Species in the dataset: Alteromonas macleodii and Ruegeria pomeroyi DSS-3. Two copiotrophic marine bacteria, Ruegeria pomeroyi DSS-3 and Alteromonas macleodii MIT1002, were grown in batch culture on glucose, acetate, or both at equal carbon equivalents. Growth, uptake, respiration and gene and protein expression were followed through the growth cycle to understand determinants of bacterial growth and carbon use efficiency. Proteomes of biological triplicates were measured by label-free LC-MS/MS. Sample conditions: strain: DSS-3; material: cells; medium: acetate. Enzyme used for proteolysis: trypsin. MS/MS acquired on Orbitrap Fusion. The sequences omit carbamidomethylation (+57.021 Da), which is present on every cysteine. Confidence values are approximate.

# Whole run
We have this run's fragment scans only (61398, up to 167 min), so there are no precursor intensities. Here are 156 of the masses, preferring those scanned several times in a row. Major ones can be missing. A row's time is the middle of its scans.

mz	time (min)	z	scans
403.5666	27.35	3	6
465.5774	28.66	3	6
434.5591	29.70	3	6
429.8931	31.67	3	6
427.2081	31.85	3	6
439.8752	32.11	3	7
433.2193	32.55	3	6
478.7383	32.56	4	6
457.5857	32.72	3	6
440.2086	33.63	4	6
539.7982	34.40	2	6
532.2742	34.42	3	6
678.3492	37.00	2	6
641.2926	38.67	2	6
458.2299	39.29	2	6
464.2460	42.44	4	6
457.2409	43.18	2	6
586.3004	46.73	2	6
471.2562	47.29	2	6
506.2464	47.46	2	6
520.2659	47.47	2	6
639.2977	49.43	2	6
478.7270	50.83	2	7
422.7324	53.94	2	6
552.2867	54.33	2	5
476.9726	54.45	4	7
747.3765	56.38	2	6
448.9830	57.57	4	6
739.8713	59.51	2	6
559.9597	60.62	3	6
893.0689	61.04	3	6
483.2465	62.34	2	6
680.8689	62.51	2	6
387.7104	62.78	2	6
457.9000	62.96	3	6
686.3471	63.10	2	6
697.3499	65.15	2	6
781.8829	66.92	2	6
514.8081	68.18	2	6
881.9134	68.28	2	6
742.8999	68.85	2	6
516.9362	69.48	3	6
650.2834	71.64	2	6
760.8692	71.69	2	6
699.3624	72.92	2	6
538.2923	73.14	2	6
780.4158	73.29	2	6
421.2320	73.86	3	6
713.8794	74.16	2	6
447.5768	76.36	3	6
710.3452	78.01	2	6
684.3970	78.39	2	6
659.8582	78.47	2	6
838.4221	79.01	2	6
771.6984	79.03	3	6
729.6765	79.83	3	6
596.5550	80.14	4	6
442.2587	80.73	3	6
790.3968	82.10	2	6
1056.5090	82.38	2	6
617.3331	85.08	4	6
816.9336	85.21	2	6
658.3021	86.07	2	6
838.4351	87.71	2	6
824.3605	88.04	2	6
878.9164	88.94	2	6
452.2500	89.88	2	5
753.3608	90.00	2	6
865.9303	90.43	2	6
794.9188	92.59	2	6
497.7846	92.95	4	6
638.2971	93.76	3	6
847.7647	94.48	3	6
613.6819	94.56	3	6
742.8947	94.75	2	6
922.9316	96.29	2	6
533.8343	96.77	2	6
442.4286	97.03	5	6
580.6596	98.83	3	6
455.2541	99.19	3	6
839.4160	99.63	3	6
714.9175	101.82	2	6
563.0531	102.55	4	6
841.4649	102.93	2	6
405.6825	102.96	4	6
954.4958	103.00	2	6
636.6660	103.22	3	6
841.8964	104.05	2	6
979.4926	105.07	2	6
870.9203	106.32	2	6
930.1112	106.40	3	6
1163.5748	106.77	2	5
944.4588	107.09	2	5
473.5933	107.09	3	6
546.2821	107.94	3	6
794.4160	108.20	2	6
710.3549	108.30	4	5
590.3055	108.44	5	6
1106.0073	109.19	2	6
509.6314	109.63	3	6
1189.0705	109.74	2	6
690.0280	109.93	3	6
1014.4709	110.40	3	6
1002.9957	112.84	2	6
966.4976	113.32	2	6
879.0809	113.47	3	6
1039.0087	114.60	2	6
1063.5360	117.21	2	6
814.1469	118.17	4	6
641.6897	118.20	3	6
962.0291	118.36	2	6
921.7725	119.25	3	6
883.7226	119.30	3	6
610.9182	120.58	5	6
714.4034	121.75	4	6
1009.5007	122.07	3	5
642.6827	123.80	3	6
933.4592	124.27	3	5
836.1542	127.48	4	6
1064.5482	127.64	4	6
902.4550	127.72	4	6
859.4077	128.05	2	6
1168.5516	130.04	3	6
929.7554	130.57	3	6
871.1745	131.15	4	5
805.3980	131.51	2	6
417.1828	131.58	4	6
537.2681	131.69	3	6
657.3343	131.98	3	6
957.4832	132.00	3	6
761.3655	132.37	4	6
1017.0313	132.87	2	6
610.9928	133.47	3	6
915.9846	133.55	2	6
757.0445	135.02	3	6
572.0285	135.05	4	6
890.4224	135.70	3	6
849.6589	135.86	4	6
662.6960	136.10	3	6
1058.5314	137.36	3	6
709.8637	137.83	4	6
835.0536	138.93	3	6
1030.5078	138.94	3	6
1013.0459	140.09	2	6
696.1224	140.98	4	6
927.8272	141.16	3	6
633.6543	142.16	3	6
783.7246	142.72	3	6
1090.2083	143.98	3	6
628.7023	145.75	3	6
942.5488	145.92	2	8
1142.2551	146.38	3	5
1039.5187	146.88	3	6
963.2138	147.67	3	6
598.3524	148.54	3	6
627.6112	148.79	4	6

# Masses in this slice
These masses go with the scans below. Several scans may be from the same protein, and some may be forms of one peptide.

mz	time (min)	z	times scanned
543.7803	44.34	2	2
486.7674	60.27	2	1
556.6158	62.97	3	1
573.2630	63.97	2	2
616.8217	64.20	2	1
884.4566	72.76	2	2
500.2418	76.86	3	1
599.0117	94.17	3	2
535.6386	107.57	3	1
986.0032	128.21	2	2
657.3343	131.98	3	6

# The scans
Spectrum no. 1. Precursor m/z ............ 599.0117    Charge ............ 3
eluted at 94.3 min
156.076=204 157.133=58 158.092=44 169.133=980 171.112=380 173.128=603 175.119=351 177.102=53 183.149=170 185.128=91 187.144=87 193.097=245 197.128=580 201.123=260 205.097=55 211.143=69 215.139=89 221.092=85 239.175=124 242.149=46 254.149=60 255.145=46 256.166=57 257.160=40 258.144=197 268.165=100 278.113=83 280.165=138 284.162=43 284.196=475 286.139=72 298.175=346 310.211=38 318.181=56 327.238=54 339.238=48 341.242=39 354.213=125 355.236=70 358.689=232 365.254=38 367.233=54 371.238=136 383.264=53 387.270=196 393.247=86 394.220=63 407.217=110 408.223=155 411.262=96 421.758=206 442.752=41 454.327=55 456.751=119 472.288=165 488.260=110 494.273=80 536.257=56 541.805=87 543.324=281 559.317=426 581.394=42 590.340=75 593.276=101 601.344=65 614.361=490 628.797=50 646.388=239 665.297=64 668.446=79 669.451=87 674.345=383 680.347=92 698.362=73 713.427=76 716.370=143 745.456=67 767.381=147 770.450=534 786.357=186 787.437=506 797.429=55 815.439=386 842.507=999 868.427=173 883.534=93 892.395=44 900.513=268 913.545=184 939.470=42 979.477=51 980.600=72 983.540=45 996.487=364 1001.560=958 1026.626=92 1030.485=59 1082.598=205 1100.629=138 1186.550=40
Putative IDs:
1. PGPVHIDVPIGVAATPVR (prob. 99%)
Protein: Acetolactate synthase, catabolic, putative (SPO2885, Q5LPG3)
Peaks accounted for: y1-NH3 158.092, y1 175.119, int. VAA 242.149, int. GPV 254.149, y2-NH3 257.160, int. PIG 268.165, int. TPV-H2O 280.165, int. TPV 298.175, int. VPI 310.211, y3-NH3 354.213, b7^2 358.689, int. VPIG 367.233, y3 371.238, b8^2 408.223, b9^2 456.751, y4 472.288, b5 488.260, b11^2 541.805, y5 543.324, b6 601.344, y6 614.361, b7-H2O 698.362, y7 713.427, b7 716.370, y8 770.450, b8-H2O 797.429, b8 815.439, y9 883.534, b11 1082.598

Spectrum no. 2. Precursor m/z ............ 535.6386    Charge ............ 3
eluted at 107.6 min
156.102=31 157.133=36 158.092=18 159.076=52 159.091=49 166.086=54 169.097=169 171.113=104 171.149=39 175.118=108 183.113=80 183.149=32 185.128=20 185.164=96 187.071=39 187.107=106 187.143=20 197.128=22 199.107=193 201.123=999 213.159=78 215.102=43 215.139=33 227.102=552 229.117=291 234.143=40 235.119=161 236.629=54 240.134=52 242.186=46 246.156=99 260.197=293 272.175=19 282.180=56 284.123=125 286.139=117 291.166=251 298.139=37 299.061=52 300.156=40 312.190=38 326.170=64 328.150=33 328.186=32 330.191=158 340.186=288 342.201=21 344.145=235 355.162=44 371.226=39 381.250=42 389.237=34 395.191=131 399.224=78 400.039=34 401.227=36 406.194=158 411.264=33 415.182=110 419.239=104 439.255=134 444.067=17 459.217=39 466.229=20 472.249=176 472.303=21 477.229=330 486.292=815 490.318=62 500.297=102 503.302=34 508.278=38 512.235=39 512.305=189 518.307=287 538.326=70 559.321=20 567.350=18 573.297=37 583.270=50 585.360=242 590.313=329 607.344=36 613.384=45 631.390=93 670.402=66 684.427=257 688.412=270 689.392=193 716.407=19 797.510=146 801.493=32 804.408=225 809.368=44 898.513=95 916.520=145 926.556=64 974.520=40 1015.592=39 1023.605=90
Putative IDs:
1. HPLAVIGLDVLADGSK (prob. 99%)
Protein: Acetolactate synthase, catabolic, putative (SPO2885, Q5LPG3)
Peaks accounted for: y2 234.143, b2 235.119, int. PLA 282.180, int. GLD 286.139, y3 291.166, int. LAD 300.156, int. LDV 328.186, b3-H2O 330.191, int. PLAV 381.250, int. IGLD 399.224, b4-H2O 401.227, y4 406.194, b4 419.239, y5-H2O 459.217, y5 477.229, b5-H2O 500.297, b5 518.307, y6 590.313, b6-H2O 613.384, b6 631.390, b7-H2O 670.402, b7 688.412, b8 801.493, y8 804.408, b9-H2O 898.513, b9 916.520, y10 974.520, b10 1015.592

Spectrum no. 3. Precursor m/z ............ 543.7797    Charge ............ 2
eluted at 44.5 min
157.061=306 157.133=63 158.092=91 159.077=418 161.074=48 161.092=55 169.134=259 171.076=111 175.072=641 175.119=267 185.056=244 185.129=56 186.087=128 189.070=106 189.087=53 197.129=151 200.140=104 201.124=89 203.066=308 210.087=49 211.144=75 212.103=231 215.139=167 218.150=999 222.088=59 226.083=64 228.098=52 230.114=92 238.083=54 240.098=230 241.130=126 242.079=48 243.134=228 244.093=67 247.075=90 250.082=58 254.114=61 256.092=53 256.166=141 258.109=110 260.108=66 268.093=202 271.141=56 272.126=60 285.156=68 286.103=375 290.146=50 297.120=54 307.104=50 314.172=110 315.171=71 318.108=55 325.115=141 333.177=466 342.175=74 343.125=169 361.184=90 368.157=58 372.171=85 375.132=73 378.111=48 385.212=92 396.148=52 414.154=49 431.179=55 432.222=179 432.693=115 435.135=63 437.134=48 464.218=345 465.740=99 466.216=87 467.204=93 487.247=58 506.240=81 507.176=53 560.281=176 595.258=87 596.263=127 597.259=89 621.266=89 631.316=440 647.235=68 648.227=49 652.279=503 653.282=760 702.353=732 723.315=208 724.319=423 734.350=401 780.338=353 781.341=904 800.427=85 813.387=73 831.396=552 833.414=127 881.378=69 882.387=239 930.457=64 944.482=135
Putative IDs:
1. AALEAAQAADR (prob. 99%)
Protein: Acetolactate synthase, catabolic, putative (SPO2885, Q5LPG3)
Peaks accounted for: y1-NH3 158.092, y1 175.119, b3 256.166, y2 290.146, y3 361.184, b4 385.212, y4 432.222, y5 560.281, y6 631.316, y7 702.353, y8-H2O 813.387, y8 831.396, y9 944.482
Apparently also in the isolation window: DSTGAGMMDAK/2 at m/z 542.23, with b2 203.066, y2 218.150, y3 333.177, y4 464.218, y5 595.258, y6 652.279, y7 723.315, y8 780.338

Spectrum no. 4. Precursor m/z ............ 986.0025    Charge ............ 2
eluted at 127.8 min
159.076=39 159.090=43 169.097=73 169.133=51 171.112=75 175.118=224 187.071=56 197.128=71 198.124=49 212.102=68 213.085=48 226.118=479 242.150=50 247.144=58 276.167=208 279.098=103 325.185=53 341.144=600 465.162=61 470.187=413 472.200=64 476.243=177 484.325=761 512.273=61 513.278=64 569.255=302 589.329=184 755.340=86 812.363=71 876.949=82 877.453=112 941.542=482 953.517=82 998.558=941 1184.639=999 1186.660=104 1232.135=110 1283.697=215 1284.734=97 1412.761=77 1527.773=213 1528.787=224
Putative IDs:
1. AFPQDEVWGPAAIIAETR (prob. 99%)
Protein: Acetolactate synthase, catabolic, putative (SPO2885, Q5LPG3)
Peaks accounted for: Imm-W 159.090, int. PA 169.097, y1 175.118, int. PQ-CO 198.124, int. PQ 226.118, y2 276.167, int. PQD 341.144, int. PQDE 470.187, int. QDEV 472.200, y4 476.243, int. PQDEV 569.255, y5 589.329, y16^2 876.949, y16^2 isotope 877.453, y9 941.542, y10 998.558, y11 1184.639, y12 1283.697, y13 1412.761, y14 1527.773, y14 isotope 1528.787

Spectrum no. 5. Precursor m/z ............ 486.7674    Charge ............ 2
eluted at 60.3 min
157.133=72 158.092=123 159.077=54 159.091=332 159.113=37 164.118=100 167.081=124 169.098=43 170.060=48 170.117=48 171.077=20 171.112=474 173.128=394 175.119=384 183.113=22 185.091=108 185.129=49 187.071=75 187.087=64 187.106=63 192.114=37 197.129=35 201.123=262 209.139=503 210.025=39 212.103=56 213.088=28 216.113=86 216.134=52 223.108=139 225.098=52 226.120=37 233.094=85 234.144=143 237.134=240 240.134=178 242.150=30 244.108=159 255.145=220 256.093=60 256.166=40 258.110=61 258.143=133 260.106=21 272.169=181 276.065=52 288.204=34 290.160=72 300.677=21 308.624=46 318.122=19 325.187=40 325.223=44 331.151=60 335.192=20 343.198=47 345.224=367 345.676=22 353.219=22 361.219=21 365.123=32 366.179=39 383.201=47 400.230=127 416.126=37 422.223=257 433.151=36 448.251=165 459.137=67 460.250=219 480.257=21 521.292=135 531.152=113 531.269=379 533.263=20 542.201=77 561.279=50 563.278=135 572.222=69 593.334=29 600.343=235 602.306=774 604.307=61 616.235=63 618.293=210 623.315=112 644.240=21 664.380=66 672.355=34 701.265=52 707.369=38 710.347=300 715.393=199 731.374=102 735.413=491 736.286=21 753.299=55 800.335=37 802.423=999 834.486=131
Putative IDs:
1. AVSLAMQPR (prob. 99%)
Protein: Acetolactate synthase, catabolic, putative (SPO2885, Q5LPG3)
Peaks accounted for: y1-NH3 158.092, b2 171.112, y1 175.119, b3-H2O 240.134, y2-NH3 255.145, b3 258.143, y2 272.169, b4-H2O 353.219, y3-NH3 383.201, y3 400.230, y4 531.269, y5 602.306, y6 715.393, y7 802.423

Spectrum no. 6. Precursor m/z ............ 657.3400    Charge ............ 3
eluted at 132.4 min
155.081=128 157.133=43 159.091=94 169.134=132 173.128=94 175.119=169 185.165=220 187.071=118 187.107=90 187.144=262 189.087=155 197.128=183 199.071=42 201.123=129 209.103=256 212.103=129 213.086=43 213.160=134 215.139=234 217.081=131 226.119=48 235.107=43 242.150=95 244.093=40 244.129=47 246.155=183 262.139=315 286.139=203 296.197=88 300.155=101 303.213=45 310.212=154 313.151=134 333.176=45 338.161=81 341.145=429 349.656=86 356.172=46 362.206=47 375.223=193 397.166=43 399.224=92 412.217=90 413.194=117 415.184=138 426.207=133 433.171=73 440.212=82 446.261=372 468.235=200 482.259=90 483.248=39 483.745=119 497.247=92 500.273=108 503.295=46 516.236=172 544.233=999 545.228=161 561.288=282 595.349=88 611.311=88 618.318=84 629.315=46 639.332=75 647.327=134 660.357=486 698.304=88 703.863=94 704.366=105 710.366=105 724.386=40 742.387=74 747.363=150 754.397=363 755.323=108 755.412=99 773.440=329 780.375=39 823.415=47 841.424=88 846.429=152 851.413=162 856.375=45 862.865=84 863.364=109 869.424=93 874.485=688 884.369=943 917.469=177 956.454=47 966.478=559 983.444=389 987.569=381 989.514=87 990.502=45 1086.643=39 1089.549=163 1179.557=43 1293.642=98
Putative IDs:
1. HAFGMPGGEVLTLVDALDK (prob. 99%)
Protein: Acetolactate synthase, catabolic, putative (SPO2885, Q5LPG3)
Peaks accounted for: int. PG 155.081, int. VL-CO 185.165, int. GE 187.071, int. LT-CO 187.144, int. LT-H2O 197.128, b2 209.103, int. PGG 212.103, int. VL 213.160, int. LT 215.139, int. GGE 244.093, y2-H2O 244.129, y2 262.139, int. GEV 286.139, int. DAL 300.155, b3-H2O 338.161, int. PGGE 341.145, b7^2 349.656, b3 356.172, y3 375.223, int. GEVL 399.224, b4 413.194, int. DALD 415.184, int. PGGEV 440.212, y4 446.261, a5 516.236, b5 544.233, y5 561.288, y6 660.357, b7 698.304, b8 755.323, y7 773.440, a9 856.375, y8 874.485, b9 884.369, b10 983.444, y9 987.569, y10 1086.643, b12-H2O 1179.557
Apparently also in the isolation window: DTFSLLGFTAAVEDAEKR/3 at m/z 657.33, with y1 175.119, b2 217.081, y2 303.213, y4 503.295, y5 618.318, y6 747.363, y7 846.429, y8 917.469, y10 1089.549, y12 1293.642

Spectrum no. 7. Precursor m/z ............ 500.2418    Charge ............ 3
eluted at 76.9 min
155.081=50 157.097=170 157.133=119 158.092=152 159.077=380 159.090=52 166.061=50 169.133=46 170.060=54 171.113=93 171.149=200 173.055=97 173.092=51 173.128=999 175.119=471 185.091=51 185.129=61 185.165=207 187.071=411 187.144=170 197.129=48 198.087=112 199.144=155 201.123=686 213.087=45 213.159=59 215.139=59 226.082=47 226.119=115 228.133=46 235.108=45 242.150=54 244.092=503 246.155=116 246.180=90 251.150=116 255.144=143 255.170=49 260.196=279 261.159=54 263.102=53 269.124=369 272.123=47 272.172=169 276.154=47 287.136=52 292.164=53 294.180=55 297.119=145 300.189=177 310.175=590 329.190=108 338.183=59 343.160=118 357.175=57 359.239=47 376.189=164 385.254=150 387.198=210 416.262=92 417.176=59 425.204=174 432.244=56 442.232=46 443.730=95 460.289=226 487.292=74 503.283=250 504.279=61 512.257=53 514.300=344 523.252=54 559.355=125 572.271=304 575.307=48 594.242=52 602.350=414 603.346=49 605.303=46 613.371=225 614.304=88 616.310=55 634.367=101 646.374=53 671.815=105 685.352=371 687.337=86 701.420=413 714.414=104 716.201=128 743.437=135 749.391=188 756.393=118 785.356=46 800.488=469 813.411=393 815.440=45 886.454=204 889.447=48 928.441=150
Putative IDs:
1. GVDFGHHDFAAIGR (prob. 90%)
Protein: Acetolactate synthase, catabolic, putative (SPO2885, Q5LPG3)
Peaks accounted for: b2 157.097, y1-NH3 158.092, y1 175.119, b3 272.123, y4 416.262, y8^2 443.730, y9^2 512.257, y11-H2O^2 605.303, y11^2 614.304, y6 634.367, y12^2 671.815, y7 749.391, y8 886.454

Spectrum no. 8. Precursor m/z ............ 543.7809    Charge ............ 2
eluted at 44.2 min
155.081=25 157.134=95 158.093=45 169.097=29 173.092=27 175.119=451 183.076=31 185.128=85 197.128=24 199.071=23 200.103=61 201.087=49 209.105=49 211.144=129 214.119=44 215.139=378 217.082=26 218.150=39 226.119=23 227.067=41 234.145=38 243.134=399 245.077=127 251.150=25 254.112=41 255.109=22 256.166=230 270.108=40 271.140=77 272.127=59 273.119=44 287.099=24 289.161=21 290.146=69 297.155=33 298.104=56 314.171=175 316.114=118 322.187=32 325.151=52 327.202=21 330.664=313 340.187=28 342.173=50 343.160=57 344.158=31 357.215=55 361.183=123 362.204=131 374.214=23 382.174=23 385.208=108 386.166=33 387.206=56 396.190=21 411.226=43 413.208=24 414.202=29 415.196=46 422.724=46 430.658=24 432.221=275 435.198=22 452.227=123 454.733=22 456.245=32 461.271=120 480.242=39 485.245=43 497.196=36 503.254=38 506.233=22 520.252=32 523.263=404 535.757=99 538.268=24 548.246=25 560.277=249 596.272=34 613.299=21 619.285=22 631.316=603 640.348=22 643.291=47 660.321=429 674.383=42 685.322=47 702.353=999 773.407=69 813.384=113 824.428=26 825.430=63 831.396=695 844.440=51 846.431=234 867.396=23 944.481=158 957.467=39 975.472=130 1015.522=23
Same precursor as scan 3 and at about the same time. The peaks in common include scan 3's y2, y3, y4, y5, y6, y7, y8 and y9.
Putative IDs:
1. AALEAAQAADR (prob. 99%)
Protein: Acetolactate synthase, catabolic, putative (SPO2885, Q5LPG3)
Peaks accounted for: int. AL-CO 157.134, y1-NH3 158.093, int. EA-CO 173.092, y1 175.119, int. EA-H2O 183.076, int. AL 185.128, int. AQ 200.103, int. EA 201.087, int. LE-CO 215.139, int. LE 243.134, b3 256.166, int. AAQ 271.140, y5-NH3^2 272.127, y2-NH3 273.119, y2 290.146, int. ALE 314.171, y3-NH3 344.158, a4 357.215, y3 361.183, b4 385.208, int. QAAD 386.166, y4-NH3 415.196, y4 432.221, b5 456.245, y5 560.277, y6-H2O 613.299, y6 631.316, y7-NH3 685.322, y7 702.353, y8-H2O 813.384, y8 831.396, y9 944.481, y10 1015.522
Apparently also in the isolation window: EDALHAYNR/2 at m/z 544.76, with b2 245.077, y2 289.161, b3 316.114, y3 452.227, y4 523.263, y5 660.321, y6 773.407, y7 844.440

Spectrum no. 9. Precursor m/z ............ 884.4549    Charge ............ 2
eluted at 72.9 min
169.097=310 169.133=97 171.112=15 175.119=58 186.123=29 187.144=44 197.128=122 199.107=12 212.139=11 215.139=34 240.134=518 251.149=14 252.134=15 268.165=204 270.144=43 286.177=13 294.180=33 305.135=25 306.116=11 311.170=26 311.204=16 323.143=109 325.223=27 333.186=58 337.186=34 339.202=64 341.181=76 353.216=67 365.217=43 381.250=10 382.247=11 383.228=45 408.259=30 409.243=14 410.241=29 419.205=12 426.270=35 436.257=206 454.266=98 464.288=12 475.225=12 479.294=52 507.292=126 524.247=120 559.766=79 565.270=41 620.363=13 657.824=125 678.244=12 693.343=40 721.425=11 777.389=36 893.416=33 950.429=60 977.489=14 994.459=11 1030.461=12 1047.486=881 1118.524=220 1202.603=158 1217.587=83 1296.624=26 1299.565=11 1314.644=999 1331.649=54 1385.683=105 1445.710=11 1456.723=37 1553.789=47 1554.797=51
Putative IDs:
1. LTPAAPVAPGGTCLESAR (prob. 99%)
Protein: Acetolactate synthase, catabolic, putative (SPO2885, Q5LPG3)
Peaks accounted for: int. PA 169.097, int. VA 171.112, y1 175.119, a2 187.144, b2-H2O 197.128, int. TP 199.107, b2 215.139, int. PAA 240.134, int. TPA-H2O 252.134, int. APV 268.165, int. TPA 270.144, b3-H2O 294.180, y3 333.186, int. PAAP 337.186, int. AAPV 339.202, int. TPAA 341.181, b4-H2O 365.217, b4 383.228, a5 426.270, b5-H2O 436.257, b5 454.266, int. PAAPVA 507.292, y10^2 524.247, y11^2 559.766, y13^2 657.824, y14^2 693.343, b8 721.425, y16^2 777.389, y8 893.416, y9 950.429, y10-NH3 1030.461, y10 1047.486, y11 1118.524, y12 1217.587, y13-H2O 1296.624, y13 1314.644, y14 1385.683, y15 1456.723

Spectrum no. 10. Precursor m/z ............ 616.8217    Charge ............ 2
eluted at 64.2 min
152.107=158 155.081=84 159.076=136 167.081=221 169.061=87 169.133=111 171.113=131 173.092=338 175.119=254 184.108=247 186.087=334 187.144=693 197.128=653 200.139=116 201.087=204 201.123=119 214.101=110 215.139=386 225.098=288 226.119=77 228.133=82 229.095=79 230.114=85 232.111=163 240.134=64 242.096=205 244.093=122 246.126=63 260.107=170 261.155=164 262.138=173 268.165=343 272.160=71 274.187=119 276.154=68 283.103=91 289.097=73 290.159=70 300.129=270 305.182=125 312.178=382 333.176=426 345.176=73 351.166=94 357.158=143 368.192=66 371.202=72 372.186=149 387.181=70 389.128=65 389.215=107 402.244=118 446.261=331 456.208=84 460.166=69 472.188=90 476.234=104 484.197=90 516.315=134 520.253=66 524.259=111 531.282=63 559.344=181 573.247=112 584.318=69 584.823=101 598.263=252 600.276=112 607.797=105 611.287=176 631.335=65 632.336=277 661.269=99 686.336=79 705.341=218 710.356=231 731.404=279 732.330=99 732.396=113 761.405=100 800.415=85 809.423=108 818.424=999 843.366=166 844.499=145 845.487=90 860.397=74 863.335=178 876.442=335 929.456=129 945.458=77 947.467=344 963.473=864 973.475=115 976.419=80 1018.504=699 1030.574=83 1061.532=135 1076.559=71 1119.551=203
Putative IDs:
1. LTAEGSDIIADK (prob. 99%)
Protein: Acetolactate synthase, catabolic, putative (SPO2885, Q5LPG3)
Peaks accounted for: a2 187.144, b2-H2O 197.128, b2 215.139, y2 262.138, b3-H2O 268.165, y3 333.176, int. EGSD 389.128, y4 446.261, y5 559.344, y7 761.405, y8-H2O 800.415, y8 818.424, y9-H2O 929.456, y9 947.467, y10 1018.504, y11 1119.551
Apparently also in the isolation window: VAGCLVTEGVAR/2 at m/z 616.33, with b2 171.113, y1 175.119, b3 228.133, y4 402.244, y6 632.336, y7 731.404

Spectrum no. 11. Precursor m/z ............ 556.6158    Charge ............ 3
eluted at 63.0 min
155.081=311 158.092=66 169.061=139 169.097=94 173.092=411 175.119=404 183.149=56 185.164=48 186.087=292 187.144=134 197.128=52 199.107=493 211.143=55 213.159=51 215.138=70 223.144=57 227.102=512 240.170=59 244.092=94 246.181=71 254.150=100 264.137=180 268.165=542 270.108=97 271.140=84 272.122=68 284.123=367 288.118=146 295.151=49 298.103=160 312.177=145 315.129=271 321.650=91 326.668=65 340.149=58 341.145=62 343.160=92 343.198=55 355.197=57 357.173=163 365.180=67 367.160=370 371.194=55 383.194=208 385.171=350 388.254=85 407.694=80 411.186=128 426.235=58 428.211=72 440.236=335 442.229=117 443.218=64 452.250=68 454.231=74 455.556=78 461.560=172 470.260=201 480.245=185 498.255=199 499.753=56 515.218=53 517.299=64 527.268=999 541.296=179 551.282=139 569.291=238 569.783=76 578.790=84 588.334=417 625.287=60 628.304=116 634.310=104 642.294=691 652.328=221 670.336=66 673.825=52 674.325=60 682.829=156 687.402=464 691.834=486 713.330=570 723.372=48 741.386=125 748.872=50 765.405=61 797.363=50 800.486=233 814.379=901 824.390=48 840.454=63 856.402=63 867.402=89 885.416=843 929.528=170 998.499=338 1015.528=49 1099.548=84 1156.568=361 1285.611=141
Putative IDs:
1. ATLPEGTLATADSGAHR (prob. 99%)
Protein: Acetolactate synthase, catabolic, putative (SPO2885, Q5LPG3)
Peaks accounted for: b2-H2O 155.081, y1-NH3 158.092, b2 173.092, y1 175.119, int. LP-CO 183.149, int. TL-CO 187.144, int. TL-H2O 197.128, int. PE-CO 199.107, int. LP 211.143, int. TL 215.138, int. PE 227.102, y5^2 264.137, b3-H2O 268.165, int. EGT-H2O 270.108, int. PEG 284.123, int. EGT 288.118, y2-NH3 295.151, y2 312.177, y6^2 321.650, int. GTLA 343.198, y7^2 357.173, int. PEGT 385.171, y8^2 407.694, y4 440.236, y14^3 461.560, int. PEGTL 498.255, y10^2 499.753, y5 527.268, a6 541.296, b6-H2O 551.282, b6 569.291, y12-H2O^2 569.783, y12^2 578.790, y6 642.294, b7-H2O 652.328, b7 670.336, y14-H2O^2 682.829, y14^2 691.834, y7 713.330, y8 814.379, y9-H2O 867.402, y9 885.416, y10 998.499, y11 1099.548, y12 1156.568

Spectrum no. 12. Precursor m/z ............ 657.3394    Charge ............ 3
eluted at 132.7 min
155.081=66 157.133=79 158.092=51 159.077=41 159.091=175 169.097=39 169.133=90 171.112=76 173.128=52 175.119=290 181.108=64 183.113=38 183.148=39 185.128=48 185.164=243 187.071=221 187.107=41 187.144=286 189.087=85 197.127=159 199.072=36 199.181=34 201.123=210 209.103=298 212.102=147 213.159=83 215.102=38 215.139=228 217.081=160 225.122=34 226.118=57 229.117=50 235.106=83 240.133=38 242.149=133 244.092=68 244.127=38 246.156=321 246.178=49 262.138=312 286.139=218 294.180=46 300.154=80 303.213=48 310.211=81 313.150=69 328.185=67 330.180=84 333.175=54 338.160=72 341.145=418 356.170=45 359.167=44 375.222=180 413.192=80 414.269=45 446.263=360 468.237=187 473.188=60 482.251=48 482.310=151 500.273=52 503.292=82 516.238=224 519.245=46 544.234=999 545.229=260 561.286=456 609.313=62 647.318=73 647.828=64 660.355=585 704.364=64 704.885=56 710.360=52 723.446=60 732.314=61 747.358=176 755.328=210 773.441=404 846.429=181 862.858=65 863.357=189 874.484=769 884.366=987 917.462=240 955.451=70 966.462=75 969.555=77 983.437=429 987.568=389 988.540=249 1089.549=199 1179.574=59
Same precursor as scan 6 and at about the same time. Shared peaks include scan 6's y2, y3, y4, y5, y6, y7, y8 and y9.
Putative IDs:
1. HAFGMPGGEVLTLVDALDK (prob. 99%)
Protein: Acetolactate synthase, catabolic, putative (SPO2885, Q5LPG3)
Peaks accounted for: int. PG 155.081, int. AL-CO 157.133, int. GE-CO 159.077, a2 181.108, int. AL 185.128, int. VL-CO 185.164, int. GE 187.071, int. VD-CO 187.107, int. LT-CO 187.144, int. LT-H2O 197.127, int. EV-CO 201.123, b2 209.103, int. PGG 212.102, int. VL 213.159, int. VD 215.102, int. LT 215.139, int. EV 229.117, int. GGE 244.092, y2-H2O 244.127, y2 262.138, int. GEV 286.139, int. DAL 300.154, int. LVD 328.185, b3-H2O 338.160, int. PGGE 341.145, b3 356.170, y3 375.222, b4 413.192, y4 446.263, a5 516.238, b5 544.234, y5 561.286, y6 660.355, y14-H2O^2 704.885, b8 755.328, y7 773.441, y8 874.484, b9 884.366, y9-H2O 969.555, b10 983.437, y9 987.568
Apparently also in the isolation window: DTFSLLGFTAAVEDAEKR/3 at m/z 657.33, with y1 175.119, b2 217.081, y2 303.213, y4 503.292, y6 747.358, y7 846.429, y8 917.462, y10 1089.549

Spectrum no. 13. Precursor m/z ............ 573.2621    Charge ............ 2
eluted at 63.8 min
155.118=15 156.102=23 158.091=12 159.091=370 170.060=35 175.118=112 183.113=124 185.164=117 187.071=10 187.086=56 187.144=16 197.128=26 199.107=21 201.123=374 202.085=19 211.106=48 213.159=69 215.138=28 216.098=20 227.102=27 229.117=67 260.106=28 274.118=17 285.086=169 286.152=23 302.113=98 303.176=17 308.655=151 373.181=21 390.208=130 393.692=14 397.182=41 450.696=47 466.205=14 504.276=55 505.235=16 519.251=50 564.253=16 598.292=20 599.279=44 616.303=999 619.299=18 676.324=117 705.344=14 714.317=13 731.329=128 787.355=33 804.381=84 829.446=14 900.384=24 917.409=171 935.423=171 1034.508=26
Putative IDs:
1. EVWDPESQR (prob. 99%)
Protein: Acetolactate synthase, catabolic, putative (SPO2885, Q5LPG3)
Peaks accounted for: y1-NH3 158.091, Imm-W 159.091, y1 175.118, int. PE-CO 199.107, a2 201.123, b2-H2O 211.106, int. SQ 216.098, int. PE 227.102, b2 229.117, int. WD-CO 274.118, y2-NH3 286.152, int. WD 302.113, y2 303.176, y5^2 308.655, y3-NH3 373.181, y3 390.208, b3-H2O 397.182, y7-NH3^2 450.696, y4 519.251, precursor-H2O^2 564.253, y5-H2O 598.292, y5-NH3 599.279, y5 616.303, y6 731.329, y7-NH3 900.384, y7 917.409

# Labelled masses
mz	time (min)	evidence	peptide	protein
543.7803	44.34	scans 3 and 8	AALEAAQAADR	Acetolactate synthase, catabolic, putative (Q5LPG3)
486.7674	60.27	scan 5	AVSLAMQPR	Acetolactate synthase, catabolic, putative (Q5LPG3)
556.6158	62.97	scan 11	ATLPEGTLATADSGAHR	Acetolactate synthase, catabolic, putative (Q5LPG3)
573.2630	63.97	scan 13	EVWDPESQR	Acetolactate synthase, catabolic, putative (Q5LPG3)
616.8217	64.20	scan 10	LTAEGSDIIADK	Acetolactate synthase, catabolic, putative (Q5LPG3)
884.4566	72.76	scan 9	LTPAAPVAPGGTCLESAR	Acetolactate synthase, catabolic, putative (Q5LPG3)
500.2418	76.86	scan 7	GVDFGHHDFAAIGR	Acetolactate synthase, catabolic, putative (Q5LPG3)
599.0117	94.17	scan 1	PGPVHIDVPIGVAATPVR	Acetolactate synthase, catabolic, putative (Q5LPG3)
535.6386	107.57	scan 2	HPLAVIGLDVLADGSK	Acetolactate synthase, catabolic, putative (Q5LPG3)
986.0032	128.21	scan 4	AFPQDEVWGPAAIIAETR	Acetolactate synthase, catabolic, putative (Q5LPG3)
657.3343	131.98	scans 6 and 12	HAFGMPGGEVLTLVDALDK	Acetolactate synthase, catabolic, putative (Q5LPG3)

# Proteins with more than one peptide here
- Scans 1, 2, 3, 4, 5, 6, 7, 8, 9, 10, 11, 12 and 13: 11 peptides of Acetolactate synthase, catabolic, putative (SPO2885, Q5LPG3). These scans cover residues 23-41, 133-171, 178-195, 203-218, 289-297, 353-387, 482-495 and 512-522 of its 539 residues.